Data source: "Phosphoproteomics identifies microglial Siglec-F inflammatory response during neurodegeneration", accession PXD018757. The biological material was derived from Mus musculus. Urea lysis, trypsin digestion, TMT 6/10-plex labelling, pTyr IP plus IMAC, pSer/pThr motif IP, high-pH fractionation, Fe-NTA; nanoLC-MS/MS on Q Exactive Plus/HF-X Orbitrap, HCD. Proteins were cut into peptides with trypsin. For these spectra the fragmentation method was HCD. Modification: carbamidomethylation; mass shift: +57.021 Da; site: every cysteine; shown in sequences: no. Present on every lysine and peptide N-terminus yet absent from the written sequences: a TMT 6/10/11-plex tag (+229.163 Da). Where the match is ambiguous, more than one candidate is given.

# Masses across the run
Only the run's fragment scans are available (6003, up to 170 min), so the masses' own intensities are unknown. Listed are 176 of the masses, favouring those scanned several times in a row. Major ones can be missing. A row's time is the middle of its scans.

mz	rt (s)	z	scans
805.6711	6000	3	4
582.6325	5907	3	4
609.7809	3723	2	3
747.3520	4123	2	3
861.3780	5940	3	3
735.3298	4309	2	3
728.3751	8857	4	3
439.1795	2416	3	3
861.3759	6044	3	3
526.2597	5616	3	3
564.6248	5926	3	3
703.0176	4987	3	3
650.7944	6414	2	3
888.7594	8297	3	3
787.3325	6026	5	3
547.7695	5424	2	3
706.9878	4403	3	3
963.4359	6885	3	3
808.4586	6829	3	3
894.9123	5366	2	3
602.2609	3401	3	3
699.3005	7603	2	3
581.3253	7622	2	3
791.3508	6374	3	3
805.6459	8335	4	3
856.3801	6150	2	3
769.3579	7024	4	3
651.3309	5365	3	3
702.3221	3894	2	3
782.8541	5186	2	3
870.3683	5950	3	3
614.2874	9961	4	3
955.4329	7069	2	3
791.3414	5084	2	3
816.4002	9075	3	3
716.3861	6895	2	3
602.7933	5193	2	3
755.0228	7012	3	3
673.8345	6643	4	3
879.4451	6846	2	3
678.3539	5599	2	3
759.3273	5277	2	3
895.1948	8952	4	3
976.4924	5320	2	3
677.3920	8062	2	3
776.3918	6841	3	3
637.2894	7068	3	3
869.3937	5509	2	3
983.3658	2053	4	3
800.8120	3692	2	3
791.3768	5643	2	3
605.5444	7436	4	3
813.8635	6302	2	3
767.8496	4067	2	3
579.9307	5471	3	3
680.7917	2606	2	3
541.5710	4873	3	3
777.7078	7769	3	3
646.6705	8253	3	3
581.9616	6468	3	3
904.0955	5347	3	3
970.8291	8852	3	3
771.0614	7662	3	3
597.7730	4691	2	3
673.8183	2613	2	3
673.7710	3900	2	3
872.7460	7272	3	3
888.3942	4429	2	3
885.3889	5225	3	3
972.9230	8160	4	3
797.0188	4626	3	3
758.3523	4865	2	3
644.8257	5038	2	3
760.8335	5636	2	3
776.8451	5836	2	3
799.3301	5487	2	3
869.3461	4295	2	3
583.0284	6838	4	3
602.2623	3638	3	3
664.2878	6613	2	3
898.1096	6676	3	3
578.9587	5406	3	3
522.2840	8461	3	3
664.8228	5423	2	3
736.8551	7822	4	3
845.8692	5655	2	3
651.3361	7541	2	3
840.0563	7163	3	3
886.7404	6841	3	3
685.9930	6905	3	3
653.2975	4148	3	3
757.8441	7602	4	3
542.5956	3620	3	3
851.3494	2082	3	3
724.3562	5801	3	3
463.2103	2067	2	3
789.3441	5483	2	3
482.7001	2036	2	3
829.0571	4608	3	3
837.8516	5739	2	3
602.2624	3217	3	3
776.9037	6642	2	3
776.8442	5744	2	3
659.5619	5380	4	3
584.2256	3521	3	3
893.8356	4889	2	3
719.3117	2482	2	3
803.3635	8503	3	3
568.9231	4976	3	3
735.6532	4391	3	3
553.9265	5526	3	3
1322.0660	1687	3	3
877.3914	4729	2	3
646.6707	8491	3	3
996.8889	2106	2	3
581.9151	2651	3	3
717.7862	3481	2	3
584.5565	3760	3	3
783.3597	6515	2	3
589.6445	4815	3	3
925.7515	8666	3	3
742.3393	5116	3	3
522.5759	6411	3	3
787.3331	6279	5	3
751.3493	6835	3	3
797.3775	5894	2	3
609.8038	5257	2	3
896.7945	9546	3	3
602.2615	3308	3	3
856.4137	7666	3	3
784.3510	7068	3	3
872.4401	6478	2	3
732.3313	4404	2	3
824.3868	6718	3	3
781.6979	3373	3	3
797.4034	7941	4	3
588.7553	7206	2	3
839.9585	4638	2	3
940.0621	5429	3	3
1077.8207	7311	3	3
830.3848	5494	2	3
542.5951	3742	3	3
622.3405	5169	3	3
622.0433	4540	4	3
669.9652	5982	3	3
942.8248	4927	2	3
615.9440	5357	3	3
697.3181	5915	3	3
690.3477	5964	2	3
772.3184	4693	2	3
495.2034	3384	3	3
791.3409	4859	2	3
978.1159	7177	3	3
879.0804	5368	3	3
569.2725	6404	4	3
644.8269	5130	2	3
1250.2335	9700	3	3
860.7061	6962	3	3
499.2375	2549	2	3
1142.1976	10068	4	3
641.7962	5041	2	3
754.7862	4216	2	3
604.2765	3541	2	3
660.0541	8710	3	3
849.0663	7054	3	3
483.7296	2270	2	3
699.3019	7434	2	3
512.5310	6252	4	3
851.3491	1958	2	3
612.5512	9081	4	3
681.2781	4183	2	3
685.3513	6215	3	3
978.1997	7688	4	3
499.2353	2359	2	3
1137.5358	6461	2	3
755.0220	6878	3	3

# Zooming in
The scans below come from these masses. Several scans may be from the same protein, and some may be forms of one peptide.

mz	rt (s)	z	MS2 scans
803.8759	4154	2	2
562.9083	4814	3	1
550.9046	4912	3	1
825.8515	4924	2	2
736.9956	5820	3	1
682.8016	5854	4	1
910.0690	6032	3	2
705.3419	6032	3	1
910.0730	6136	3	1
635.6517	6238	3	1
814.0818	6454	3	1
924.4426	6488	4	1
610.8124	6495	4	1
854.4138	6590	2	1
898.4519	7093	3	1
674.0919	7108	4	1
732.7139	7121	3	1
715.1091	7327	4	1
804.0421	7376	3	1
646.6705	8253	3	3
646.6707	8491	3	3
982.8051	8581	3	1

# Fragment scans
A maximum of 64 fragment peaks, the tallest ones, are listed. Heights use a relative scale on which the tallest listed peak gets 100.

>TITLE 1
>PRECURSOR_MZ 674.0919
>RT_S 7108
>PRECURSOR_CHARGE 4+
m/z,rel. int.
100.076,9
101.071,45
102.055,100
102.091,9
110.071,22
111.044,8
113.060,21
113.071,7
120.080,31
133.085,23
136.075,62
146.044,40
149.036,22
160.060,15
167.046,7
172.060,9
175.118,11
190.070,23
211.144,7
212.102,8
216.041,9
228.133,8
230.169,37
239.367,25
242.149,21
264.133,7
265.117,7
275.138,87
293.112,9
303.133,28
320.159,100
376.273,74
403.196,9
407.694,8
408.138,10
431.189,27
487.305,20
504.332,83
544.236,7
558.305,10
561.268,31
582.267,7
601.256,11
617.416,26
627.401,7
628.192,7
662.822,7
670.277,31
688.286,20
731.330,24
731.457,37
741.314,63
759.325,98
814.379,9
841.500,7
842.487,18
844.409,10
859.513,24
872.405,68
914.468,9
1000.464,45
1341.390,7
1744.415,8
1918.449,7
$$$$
Peak labels: immonium E (102.055), b5 (759.325), y2 (504.332), y1 (376.273), b6 (872.405), b5-H2O (741.314), immonium Y (136.075), immonium Q (101.071), b7 (1000.464), y4 (731.457), intact tag (230.169), b4-H2O (670.277), y3 (617.416), a5 (731.330), y5 (859.513), int LQ (242.149), y2-NH3 (487.305), b4 (688.286), y5-NH3 (842.487), b3 (601.256), int YED (408.138), a6 (844.409), int YE (293.112), immonium Y(ph) (216.041), int VQ (228.133), b2 (544.236), int YE-CO (265.117)
Peptide candidates:
1) Y[Phospho]AGSALQYEDVGTAVQNLQK (confidence 99%)

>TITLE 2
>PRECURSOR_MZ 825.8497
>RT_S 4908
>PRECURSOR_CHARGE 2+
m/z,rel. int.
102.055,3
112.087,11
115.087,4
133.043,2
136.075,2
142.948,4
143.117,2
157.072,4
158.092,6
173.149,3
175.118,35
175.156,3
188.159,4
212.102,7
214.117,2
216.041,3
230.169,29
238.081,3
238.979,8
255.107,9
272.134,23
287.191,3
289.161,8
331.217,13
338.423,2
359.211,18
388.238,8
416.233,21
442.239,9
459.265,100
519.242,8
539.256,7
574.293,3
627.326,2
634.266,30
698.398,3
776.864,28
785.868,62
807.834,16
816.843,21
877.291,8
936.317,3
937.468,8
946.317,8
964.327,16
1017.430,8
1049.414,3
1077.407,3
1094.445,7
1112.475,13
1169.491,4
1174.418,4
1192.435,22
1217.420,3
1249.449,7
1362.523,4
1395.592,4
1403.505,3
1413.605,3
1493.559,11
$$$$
Peak labels: y4 (459.265), y1 (175.118), b3 (634.266), intact tag (230.169), p-H3PO4(2+) (776.864), y2-NH3 (272.134), b7 (1192.435), p-H2O(2+) (816.843), b1 (359.211), b5 (964.327), a1 (331.217), immonium R-NH3 (112.087), y4-NH3 (442.239), b2 (519.242), b4 (877.291), y8 (1017.430), b5-H2O (946.317), y2 (289.161), b8 (1249.449), y1-NH3 (158.092), b9 (1362.523), b7-H2O (1174.418), immonium E (102.055), y5 (574.293), b6 (1077.407), immonium Y(ph) (216.041), a6 (1049.414), immonium Y (136.075), immonium C(cam) (133.043)
Peptide candidates:
1) ECDY[Phospho]SIDGINR (confidence 99%)

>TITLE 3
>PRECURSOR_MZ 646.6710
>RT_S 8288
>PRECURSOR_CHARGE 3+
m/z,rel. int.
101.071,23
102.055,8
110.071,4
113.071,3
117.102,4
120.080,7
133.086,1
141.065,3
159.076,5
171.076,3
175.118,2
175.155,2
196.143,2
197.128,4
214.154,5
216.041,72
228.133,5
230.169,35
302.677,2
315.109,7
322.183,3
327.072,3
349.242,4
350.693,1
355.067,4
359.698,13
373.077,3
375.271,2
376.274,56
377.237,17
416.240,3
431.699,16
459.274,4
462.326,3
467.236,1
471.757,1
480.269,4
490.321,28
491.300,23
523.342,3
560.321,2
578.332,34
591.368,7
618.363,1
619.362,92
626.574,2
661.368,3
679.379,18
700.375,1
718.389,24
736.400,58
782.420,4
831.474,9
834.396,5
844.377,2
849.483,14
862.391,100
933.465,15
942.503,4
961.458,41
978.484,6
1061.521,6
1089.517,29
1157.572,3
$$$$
Peak labels: b4 (862.391), b3 (619.362), immonium Y(ph) (216.041), y5 (736.400), y1 (376.274), b5 (961.458), intact tag (230.169), y3 (578.332), b6 (1089.517), b2 (490.321), y5-H2O (718.389), y2 (491.300), immonium Q (101.071), y4 (679.379), b1 (377.237), a5 (933.465), y6 (849.483), y5-H2O(2+) (359.698), y6-H2O (831.474), immonium E (102.055), immonium F (120.080), a3 (591.368), a6 (1061.521), int GT (159.076), a4 (834.396), int VQ (228.133), a1 (349.242), int EY[Phospho]-H2O (355.067), y7-H2O(2+) (480.269), a2 (462.326), int EY[Phospho] (373.077), y6-H2O(2+) (416.240), int GT-H2O (141.065), y4-H2O (661.368), b4-H2O (844.377), y3-H2O (560.321)
Peptide candidates:
1) FLEY[Phospho]VQLGTSDK (confidence 99%)

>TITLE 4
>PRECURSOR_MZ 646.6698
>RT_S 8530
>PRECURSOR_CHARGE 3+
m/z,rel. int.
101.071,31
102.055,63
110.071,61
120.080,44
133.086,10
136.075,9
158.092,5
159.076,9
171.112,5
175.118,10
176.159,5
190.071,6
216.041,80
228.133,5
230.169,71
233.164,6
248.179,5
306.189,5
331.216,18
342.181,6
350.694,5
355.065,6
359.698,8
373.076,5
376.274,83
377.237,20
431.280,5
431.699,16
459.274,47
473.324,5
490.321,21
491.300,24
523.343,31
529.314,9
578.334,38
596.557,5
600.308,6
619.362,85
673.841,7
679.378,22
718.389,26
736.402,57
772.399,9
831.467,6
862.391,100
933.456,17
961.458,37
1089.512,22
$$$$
The same precursor as scan 3, but 4 min later. Recurring here: scan 3's b4, b5, b6, y1, y2, y3, y4 and y5.
Peak labels: b4 (862.391), b3 (619.362), y1 (376.274), immonium Y(ph) (216.041), intact tag (230.169), immonium E (102.055), y5 (736.402), immonium F (120.080), y3 (578.334), b5 (961.458), immonium Q (101.071), y5-H2O (718.389), y2 (491.300), y4 (679.378), b6 (1089.512), b2 (490.321), b1 (377.237), immonium Y (136.075), int GT (159.076), y5-H2O(2+) (359.698), int EY[Phospho]-H2O (355.065), y6-H2O (831.467), int LG (171.112), int VQ (228.133), int EY[Phospho] (373.076)
Peptide candidates:
1) FLEY[Phospho]VQLGTSDK (confidence 99%)

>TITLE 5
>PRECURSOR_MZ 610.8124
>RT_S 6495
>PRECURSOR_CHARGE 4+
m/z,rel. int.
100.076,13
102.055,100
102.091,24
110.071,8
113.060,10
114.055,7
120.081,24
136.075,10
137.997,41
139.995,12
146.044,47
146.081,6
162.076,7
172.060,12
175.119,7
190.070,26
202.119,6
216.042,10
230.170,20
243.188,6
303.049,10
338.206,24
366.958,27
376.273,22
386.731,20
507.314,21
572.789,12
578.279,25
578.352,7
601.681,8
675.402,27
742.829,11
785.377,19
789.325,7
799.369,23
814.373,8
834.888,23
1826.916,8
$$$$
Peak labels: immonium E (102.055), y4 (675.402), y4(2+) (338.206), b13(2+) (834.888), b12(2+) (799.369), y1 (376.273), y2 (507.314), y5(2+) (386.731), intact tag (230.170), b9(2+) (572.789), b11(2+) (742.829), immonium Y(ph) (216.042), immonium Y (136.075), y3 (578.352)
Peptide candidates:
1) SIGAAEDDRPY[Phospho]LAPPAMK (confidence 90%)

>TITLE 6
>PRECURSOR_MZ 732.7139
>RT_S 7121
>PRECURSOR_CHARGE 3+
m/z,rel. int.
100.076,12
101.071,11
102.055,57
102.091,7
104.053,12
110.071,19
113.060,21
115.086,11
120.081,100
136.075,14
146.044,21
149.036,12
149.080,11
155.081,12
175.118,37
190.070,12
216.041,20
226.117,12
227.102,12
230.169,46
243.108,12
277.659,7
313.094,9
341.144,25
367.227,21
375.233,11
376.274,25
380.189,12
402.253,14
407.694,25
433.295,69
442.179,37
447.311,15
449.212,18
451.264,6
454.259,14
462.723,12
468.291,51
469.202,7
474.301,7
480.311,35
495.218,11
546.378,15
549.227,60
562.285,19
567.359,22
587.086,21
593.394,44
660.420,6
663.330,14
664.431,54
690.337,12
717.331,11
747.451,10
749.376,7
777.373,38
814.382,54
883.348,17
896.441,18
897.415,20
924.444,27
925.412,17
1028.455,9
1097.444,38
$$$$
Peak labels: b4 (664.431), y4 (468.291), intact tag (230.169), b3 (593.394), y1 (175.118), b2 (480.311), int PQD (341.144), y5 (567.359), b1 (367.227), immonium Y(ph) (216.041), immonium H (110.071), y7 (925.412), immonium Y (136.075), int PGPQ (380.189), int APG (226.117), immonium Q (101.071), int PGPQD (495.218), y4-NH3 (451.264)
Peptide candidates:
1) HLLAPGPQDIY[Phospho]DVPPVR (confidence 99%)

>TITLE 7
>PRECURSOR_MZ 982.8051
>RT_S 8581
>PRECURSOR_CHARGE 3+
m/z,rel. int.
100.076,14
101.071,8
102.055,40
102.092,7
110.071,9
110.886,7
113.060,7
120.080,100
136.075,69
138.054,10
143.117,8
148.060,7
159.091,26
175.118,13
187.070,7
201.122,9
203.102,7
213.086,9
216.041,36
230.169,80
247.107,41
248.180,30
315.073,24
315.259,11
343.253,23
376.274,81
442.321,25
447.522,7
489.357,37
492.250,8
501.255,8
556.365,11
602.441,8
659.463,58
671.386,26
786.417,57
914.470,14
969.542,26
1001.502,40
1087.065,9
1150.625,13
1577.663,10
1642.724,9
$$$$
Peak labels: none
Peptide candidates: none found

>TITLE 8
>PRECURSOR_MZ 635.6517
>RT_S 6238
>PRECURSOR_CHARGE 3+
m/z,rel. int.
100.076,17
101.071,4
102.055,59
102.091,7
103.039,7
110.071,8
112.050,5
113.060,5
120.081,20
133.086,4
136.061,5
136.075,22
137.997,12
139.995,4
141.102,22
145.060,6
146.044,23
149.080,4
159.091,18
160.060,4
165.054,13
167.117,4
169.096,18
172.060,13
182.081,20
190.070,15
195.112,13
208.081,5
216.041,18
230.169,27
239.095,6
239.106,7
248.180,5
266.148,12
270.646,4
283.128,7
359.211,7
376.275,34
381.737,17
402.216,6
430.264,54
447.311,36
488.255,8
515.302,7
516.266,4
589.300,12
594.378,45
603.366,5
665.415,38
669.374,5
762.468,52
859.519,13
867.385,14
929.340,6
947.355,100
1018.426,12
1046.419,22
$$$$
Peak labels: b5 (947.355), immonium E (102.055), y6(2+) (430.264), y5 (762.468), y3 (594.378), y4 (665.415), y2 (447.311), y1 (376.275), intact tag (230.169), b6 (1046.419), int PA-CO (141.102), immonium Y (136.075), immonium F (120.081), immonium Y(ph) (216.041), int PA (169.096), y5(2+) (381.737), int PP (195.112), y6 (859.519), b3 (589.300), a6 (1018.426), int PPA (266.148), b2 (488.255), b1 (359.211), b5-H2O (929.340), int PP-CO (167.117)
Peptide candidates:
1) EETY[Phospho]DVPPAFAK (confidence 99%)

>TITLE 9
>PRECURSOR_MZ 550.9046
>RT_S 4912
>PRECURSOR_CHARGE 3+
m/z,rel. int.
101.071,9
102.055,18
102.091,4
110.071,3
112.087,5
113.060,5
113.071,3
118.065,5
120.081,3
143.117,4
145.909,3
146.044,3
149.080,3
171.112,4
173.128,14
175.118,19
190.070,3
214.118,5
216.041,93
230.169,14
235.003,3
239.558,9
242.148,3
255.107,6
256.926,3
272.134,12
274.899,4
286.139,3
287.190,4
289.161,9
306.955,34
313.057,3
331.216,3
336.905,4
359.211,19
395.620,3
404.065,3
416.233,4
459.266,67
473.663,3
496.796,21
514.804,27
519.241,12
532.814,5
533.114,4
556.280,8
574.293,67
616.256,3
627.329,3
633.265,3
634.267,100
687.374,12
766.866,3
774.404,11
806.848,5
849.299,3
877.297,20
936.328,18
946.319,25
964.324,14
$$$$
Same neutral mass as scan 2, in a different charge state and at about the same time. Recurring here: scan 2's b2, b3, b4, b5, y1, y2, y4 and y5.
Peak labels: b3 (634.267), immonium Y(ph) (216.041), y4 (459.266), y5 (574.293), b5-H2O (946.319), b4 (877.297), b1 (359.211), y1 (175.118), a5 (936.328), immonium E (102.055), intact tag (230.169), b5 (964.324), y6 (687.374), y2-NH3 (272.134), b2 (519.241), y7 (774.404), y2 (289.161), y5-H2O (556.280), immonium R-NH3 (112.087), int GI-CO (143.117), int GI (171.112), a4 (849.299), a1 (331.216), b3-H2O (616.256), int IDG (286.139)
Peptide candidates:
1) ECDY[Phospho]SIDGINR (confidence 99%)

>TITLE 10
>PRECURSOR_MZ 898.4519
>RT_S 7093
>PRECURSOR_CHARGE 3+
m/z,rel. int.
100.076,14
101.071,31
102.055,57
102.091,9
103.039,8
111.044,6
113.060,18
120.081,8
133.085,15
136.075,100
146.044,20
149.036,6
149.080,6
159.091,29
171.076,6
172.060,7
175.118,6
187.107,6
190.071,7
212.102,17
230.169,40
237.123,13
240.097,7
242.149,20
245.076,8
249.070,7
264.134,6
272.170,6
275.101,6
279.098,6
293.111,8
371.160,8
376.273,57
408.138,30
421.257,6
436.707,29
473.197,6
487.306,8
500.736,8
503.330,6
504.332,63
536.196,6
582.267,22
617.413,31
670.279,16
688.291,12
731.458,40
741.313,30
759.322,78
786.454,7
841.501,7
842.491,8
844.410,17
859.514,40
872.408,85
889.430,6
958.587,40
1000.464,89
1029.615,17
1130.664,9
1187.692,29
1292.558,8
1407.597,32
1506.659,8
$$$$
Same neutral mass as scan 1, at another charge and at about the same time. Shared peaks include scan 1's b5, b6, b7, y1, y2, y3, y4 and y5.
Peak labels: immonium Y (136.075), b7 (1000.464), b6 (872.408), b5 (759.322), y2 (504.332), immonium E (102.055), y1 (376.273), y5 (859.514), intact tag (230.169), y4 (731.458), y6 (958.587), b10 (1407.597), y3 (617.413), immonium Q (101.071), b5-H2O (741.313), int YED (408.138), y9 (1187.692), int LQ (242.149), a6 (844.410), y7 (1029.615), b4-H2O (670.279), b4 (688.291), y8 (1130.664), b11 (1506.659), y5-NH3 (842.491), int YE (293.111), b9 (1292.558), int ED (245.076), y2-NH3 (487.306), int QYED (536.196), b1 (473.197), int YE-H2O (275.101)
Peptide candidates:
1) Y[Phospho]AGSALQYEDVGTAVQNLQK (confidence 99%)

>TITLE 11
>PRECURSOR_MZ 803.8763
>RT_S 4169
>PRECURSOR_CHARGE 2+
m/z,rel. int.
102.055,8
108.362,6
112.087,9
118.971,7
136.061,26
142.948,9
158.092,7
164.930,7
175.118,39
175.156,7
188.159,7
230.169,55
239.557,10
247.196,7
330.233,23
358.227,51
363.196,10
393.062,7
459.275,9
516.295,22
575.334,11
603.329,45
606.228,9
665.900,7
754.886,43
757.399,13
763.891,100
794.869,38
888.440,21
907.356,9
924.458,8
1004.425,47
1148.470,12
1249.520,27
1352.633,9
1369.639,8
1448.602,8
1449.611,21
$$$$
Peak labels: intact tag (230.169), b1 (358.227), y8 (1004.425), b4 (603.329), p-H3PO4(2+) (754.886), y1 (175.118), p-H2O(2+) (794.869), y11 (1249.520), a1 (330.233), b3 (516.295), b7 (888.440), b6 (757.399), y10 (1148.470), a4 (575.334), y3 (363.196), immonium R-NH3 (112.087), y4 (606.228), b2 (459.275), y1-NH3 (158.092)
Peptide candidates:
1) QTGSPGMIY[Phospho]STR (confidence 99%)

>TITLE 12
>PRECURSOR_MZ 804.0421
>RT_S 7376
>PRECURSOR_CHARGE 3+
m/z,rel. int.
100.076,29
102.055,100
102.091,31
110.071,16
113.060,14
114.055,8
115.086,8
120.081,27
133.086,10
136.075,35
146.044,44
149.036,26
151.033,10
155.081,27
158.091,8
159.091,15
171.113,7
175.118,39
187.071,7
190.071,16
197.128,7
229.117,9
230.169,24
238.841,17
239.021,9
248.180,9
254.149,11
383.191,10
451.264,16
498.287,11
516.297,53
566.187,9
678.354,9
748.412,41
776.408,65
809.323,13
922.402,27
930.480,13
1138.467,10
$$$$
Peak labels: immonium E (102.055), b5 (776.408), b3 (516.297), a5 (748.412), y1 (175.118), immonium Y (136.075), y6 (922.402), intact tag (230.169), y3 (451.264), b7 (930.480), y5 (809.323), int PGV (254.149), b3-H2O (498.287), y8 (1138.467), int PGVE (383.191), y1-NH3 (158.091)
Peptide candidates:
1) GQTPYPGVENSEIY[Phospho]DYLR (confidence 90%)

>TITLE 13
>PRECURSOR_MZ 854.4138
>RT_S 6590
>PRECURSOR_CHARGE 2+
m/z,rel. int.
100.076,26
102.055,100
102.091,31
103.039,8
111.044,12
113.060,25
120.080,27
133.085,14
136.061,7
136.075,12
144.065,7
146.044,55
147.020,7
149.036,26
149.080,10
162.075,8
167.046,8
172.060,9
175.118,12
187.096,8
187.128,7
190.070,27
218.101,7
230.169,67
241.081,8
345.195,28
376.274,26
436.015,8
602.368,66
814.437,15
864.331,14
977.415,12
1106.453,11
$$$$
Peak labels: immonium E (102.055), intact tag (230.169), y3 (602.368), b1 (345.195), immonium F (120.080), y1 (376.274), b4 (864.331), b5 (977.415), immonium Y (136.075), b6 (1106.453)
Peptide candidates:
1) DFY[Phospho]ELEPEK (confidence 99%)

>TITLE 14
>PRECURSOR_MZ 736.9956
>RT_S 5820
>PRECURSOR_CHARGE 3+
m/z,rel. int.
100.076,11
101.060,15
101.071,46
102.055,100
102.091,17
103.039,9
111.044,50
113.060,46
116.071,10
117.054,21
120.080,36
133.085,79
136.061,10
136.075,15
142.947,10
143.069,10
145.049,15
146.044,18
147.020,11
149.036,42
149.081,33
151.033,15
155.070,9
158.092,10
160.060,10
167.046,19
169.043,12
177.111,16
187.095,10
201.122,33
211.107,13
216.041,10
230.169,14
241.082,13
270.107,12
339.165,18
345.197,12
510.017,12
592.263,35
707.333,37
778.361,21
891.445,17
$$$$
Peak labels: immonium E (102.055), b5 (707.333), y5 (592.263), y7 (778.361), y8 (891.445), immonium Y (136.075), intact tag (230.169), b1 (345.197), y1-NH3 (158.092), immonium Y(ph) (216.041)
Peptide candidates:
1) DSSTSPGDY[Phospho]VLSVSENSR (confidence 90%)

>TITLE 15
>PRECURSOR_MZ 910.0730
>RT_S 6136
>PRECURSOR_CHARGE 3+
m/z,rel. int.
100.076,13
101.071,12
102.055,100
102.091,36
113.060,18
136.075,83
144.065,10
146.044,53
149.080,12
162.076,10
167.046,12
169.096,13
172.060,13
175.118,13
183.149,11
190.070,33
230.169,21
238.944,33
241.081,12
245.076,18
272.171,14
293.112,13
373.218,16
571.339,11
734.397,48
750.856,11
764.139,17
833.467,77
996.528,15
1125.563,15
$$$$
Peak labels: immonium E (102.055), immonium Y (136.075), b6 (833.467), b5 (734.397), intact tag (230.169), y3 (373.218), b8 (1125.563), b7 (996.528), y2 (272.171), y1 (175.118), immonium Q (101.071), b4 (571.339)
Peptide candidates:
1) VGQGYVYEAAQTEQDEY[Phospho]DTPR (confidence 80%)
2) VGQGYVYEAAQT[Phospho]EQDEYDTPR (confidence 5%)
Same sequence; the site is what is uncertain.

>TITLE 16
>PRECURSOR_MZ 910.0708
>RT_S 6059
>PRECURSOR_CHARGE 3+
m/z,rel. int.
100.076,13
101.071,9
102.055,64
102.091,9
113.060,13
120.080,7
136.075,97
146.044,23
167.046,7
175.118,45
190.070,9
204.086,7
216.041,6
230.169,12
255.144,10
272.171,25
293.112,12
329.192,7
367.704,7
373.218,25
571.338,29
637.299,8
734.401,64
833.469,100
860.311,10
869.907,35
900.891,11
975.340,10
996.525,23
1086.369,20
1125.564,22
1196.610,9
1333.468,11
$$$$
Peak labels: b6 (833.469), immonium Y (136.075), immonium E (102.055), b5 (734.401), y1 (175.118), b4 (571.338), y3 (373.218), y2 (272.171), b7 (996.525), b8 (1125.564), y8-NH3 (1086.369), intact tag (230.169), int YE (293.112), y6 (860.311), y2-NH3 (255.144), y7 (975.340), immonium Q (101.071), b9 (1196.610), immonium Y(ph) (216.041)
Peptide candidates:
1) VGQGYVYEAAQTEQDEY[Phospho]DTPR (confidence 99%)

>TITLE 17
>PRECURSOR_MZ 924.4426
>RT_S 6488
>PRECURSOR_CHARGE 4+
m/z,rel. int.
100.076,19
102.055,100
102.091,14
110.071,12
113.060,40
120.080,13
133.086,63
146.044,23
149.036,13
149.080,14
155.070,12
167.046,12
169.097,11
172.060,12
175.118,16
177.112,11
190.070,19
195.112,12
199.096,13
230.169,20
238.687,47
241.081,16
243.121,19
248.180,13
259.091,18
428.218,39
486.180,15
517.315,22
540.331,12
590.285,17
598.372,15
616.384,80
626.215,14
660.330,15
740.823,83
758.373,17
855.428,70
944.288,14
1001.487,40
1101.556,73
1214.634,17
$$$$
Peak labels: immonium E (102.055), y14(2+) (740.823), b4 (616.384), b9 (1101.556), y9 (855.428), y9(2+) (428.218), b3 (517.315), intact tag (230.169), y8 (758.373), b10 (1214.634), y6 (590.285), y1 (175.118), int PGSED (486.180), b4-H2O (598.372), int PPY[Phospho]ST (626.215), int PP (195.112), int PA (169.097)
Peptide candidates:
1) SLSVPGSEDIPPPPTTSPPEPPY[Phospho]STPPAPSSSGR (confidence 90%)

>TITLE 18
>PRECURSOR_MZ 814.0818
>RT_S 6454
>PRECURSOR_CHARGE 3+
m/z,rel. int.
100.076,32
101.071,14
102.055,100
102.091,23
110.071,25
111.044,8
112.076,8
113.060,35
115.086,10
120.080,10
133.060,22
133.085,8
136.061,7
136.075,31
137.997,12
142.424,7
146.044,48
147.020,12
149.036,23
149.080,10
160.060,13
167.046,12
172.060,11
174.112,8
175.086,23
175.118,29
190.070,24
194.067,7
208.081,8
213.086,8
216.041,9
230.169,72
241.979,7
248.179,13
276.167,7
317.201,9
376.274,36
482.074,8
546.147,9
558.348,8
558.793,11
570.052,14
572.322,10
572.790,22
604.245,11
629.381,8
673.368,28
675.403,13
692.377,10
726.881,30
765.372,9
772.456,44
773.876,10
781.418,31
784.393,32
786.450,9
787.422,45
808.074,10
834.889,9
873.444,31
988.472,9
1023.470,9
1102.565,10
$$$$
Same neutral mass as scan 5, in a different charge state. Recurring here: scan 5's b9(2+), b13(2+), y1 and y4.
Peak labels: immonium E (102.055), intact tag (230.169), y5 (772.456), y1 (376.274), y11(2+) (784.393), p-H3PO4(3+) (781.418), immonium Y (136.075), b7 (873.444), y10(2+) (726.881), b9(2+) (572.790), y4 (675.403), p-H2O(3+) (808.074), b13(2+) (834.889), b1 (317.201), b8 (988.472), immonium Y(ph) (216.041), b4 (558.348), b5 (629.381)
Peptide candidates:
1) SIGAAEDDRPY[Phospho]LAPPAMK (confidence 99%)

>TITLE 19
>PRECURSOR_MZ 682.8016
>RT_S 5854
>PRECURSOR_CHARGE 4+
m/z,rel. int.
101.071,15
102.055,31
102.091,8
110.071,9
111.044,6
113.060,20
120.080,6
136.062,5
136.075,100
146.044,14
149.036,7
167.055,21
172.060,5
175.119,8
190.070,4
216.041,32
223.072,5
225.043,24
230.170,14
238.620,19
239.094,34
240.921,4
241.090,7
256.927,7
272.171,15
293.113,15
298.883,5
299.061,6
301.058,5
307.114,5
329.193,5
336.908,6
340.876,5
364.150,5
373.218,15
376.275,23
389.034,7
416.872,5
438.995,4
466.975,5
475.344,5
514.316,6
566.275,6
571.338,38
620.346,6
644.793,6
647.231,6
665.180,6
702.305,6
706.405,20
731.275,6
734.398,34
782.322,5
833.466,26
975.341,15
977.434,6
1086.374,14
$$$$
Same neutral mass as scan 16, in a different charge state, but 3 min earlier. Recurring here: scan 16's b4, b5, b6, y1, y2, y3 and y7.
Peak labels: immonium Y (136.075), b4 (571.338), b5 (734.398), immonium Y(ph) (216.041), immonium E (102.055), b6 (833.466), a5 (706.405), immonium Q (101.071), y3 (373.218), y7 (975.341), y2 (272.171), intact tag (230.170), y8-NH3 (1086.374), y1 (175.119), b3 (514.316), y5 (731.275), int YEA (364.150)
Peptide candidates:
1) VGQGYVYEAAQTEQDEY[Phospho]DTPR (confidence 90%)

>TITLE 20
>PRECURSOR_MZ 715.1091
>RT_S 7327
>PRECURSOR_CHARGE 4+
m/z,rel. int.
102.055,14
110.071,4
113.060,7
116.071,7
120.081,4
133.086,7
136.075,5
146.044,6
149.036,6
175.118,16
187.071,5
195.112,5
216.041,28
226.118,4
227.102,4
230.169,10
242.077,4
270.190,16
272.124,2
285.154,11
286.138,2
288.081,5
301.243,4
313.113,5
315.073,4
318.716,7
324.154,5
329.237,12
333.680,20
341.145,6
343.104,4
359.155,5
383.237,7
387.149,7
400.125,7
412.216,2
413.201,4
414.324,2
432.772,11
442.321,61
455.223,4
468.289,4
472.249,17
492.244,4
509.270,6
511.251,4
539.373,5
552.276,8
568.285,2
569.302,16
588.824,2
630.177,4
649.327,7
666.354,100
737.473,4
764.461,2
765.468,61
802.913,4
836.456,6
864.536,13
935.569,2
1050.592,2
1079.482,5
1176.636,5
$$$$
Peak labels: y6 (666.354), b2 (442.321), b5 (765.468), immonium Y(ph) (216.041), y6(2+) (333.680), y4 (472.249), y5 (569.302), y1 (175.118), immonium E (102.055), b6 (864.536), b1 (329.237), y5(2+) (285.154), intact tag (230.169), y5-NH3 (552.276), y6-NH3 (649.327), int GVY[Phospho] (400.125), int VDDG (387.149), y8 (836.456), y9 (1079.482), int DDG (288.081), int DGSV (359.155), immonium Y (136.075), int PPE (324.154), b3 (539.373), int PP (195.112), b10-H2O (1176.636), int AD (187.071), int Y[Phospho]A (315.073), int PE (227.102), int VY[Phospho] (343.104), a1 (301.243), a5 (737.473), y4-NH3 (455.223), int PPPAE (492.244), int VAD (286.138), a2 (414.324), int DGV (272.124), b7 (935.569), b8 (1050.592)
Peptide candidates:
1) VLPPEVADGSVVDDGVY[Phospho]AVPPPAER (confidence 95%)

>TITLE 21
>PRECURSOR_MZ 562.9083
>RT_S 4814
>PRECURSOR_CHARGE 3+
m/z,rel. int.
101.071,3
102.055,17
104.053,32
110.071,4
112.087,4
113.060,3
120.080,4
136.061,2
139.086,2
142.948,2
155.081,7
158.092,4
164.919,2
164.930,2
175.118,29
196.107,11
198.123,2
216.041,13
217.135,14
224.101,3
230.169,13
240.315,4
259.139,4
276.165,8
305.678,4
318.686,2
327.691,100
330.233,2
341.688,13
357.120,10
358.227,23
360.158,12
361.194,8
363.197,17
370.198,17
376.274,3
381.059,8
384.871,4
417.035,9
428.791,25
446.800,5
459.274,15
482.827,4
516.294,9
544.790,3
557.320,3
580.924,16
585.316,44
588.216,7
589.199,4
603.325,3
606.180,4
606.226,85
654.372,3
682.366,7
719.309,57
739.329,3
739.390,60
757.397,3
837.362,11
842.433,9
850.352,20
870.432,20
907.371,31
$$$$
Compared with scan 11, the neutral mass is about 79.97 Da heavier. Recurring here: that scan's b1, b2, b3, y1, y3 and y4. Shifted by that mass: scan 11's b6 to 837.362.
Peak labels: y4 (606.226), b6-H3PO4 (739.390), y5 (719.309), b4-H3PO4 (585.316), immonium M (104.053), y7 (907.371), y1 (175.118), b1 (358.227), y6 (850.352), b7-H3PO4 (870.432), y3 (363.197), b2 (459.274), immonium Y(ph) (216.041), intact tag (230.169), y5(2+) (360.158), b6 (837.362), int IY[Phospho] (357.120), b3 (516.294), y2 (276.165), b5-H3PO4 (682.366), y4-H2O (588.216), int PG (155.081), y2-NH3 (259.139), immonium R-NH3 (112.087), y1-NH3 (158.092), y4-NH3 (589.199), immonium Q (101.071), a1 (330.233)
Peptide candidates:
1) QTGS[Phospho]PGMIY[Phospho]STR (confidence 99%)

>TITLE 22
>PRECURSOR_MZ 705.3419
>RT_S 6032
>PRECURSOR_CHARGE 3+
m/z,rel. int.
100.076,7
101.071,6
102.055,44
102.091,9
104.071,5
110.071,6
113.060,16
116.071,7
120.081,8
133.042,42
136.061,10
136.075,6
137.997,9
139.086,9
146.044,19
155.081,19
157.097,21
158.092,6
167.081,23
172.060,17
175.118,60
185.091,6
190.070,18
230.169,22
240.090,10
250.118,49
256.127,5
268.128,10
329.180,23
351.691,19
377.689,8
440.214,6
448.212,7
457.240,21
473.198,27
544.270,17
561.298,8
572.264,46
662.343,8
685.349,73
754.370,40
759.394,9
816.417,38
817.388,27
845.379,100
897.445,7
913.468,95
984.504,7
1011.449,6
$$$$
Peak labels: b4 (845.379), y9 (913.468), b3 (685.349), y1 (175.118), b2 (572.264), immonium C(cam) (133.042), y8 (816.417), b1 (473.198), a4 (817.388), int PS-H2O (167.081), intact tag (230.169), int PS-CO (157.097), y9(2+) (457.240), int PG (155.081), a2 (544.270), y7 (759.394), y6 (662.343), y5 (561.298), y10 (984.504), y4 (448.212), immonium Y (136.075), y1-NH3 (158.092), b6-H2O (1011.449), int PS (185.091), int GPT (256.127)
Peptide candidates:
1) Y[Phospho]VLCPSTAPGPTLSADR (confidence 99%)

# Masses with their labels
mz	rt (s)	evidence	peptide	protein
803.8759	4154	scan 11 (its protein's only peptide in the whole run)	QTGSPGMIY[Phospho]STR	Kcnab2 (rests on one peptide)
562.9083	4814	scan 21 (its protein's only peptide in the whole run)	QTGS[Phospho]PGMIY[Phospho]STR	Kcnab2 (rests on one peptide)
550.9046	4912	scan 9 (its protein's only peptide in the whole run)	ECDY[Phospho]SIDGINR	Tln2 (rests on one peptide)
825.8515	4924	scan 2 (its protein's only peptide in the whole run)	ECDY[Phospho]SIDGINR	Tln2 (rests on one peptide)
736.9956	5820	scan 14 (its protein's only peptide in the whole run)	DSSTSPGDY[Phospho]VLSVSENSR	Crk (rests on one peptide)
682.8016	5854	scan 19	VGQGYVYEAAQTEQDEY[Phospho]DTPR	Bcar1
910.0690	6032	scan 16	VGQGYVYEAAQTEQDEY[Phospho]DTPR	Bcar1
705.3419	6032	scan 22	Y[Phospho]VLCPSTAPGPTLSADR	Axl
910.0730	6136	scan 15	VGQGYVYEAAQTEQDEY[Phospho]DTPR (site uncertain)	Bcar1
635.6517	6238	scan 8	EETY[Phospho]DVPPAFAK	Bcar1
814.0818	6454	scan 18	SIGAAEDDRPY[Phospho]LAPPAMK	Shank1
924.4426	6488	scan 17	SLSVPGSEDIPPPPTTSPPEPPY[Phospho]STPPAPSSSGR	Shank1
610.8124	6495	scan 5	SIGAAEDDRPY[Phospho]LAPPAMK	Shank1
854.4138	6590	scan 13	DFY[Phospho]ELEPEK	Pygb
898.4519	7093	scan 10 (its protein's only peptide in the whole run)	Y[Phospho]AGSALQYEDVGTAVQNLQK	Vta1 (rests on one peptide)
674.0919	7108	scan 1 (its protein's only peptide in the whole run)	Y[Phospho]AGSALQYEDVGTAVQNLQK	Vta1 (rests on one peptide)
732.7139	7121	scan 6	HLLAPGPQDIY[Phospho]DVPPVR	Bcar1
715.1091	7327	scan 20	VLPPEVADGSVVDDGVY[Phospho]AVPPPAER	Bcar1
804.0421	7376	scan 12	GQTPYPGVENSEIY[Phospho]DYLR	Axl
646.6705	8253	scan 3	FLEY[Phospho]VQLGTSDK	Shank1
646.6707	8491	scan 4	FLEY[Phospho]VQLGTSDK	Shank1
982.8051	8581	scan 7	no label	-

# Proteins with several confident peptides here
- Scans 3, 4, 5, 17 and 18: 3 peptides of SH3 and multiple ankyrin repeat domains protein 1 (Shank1, D3YZU1). These scans cover residues 183-194, 898-915 and 919-952 of its 2167 residues.
- Scans 6, 8, 15, 16, 19 and 20: 4 peptides of Breast cancer anti-estrogen resistance protein 1 (Bcar1, Q61140). These scans cover residues 222-259, 328-339 and 398-422 of its 874 residues.
- Scans 12 and 22: 2 peptides of Tyrosine-protein kinase receptor UFO (Axl, Q00993). These scans cover residues 740-757 and 860-876 of its 888 residues.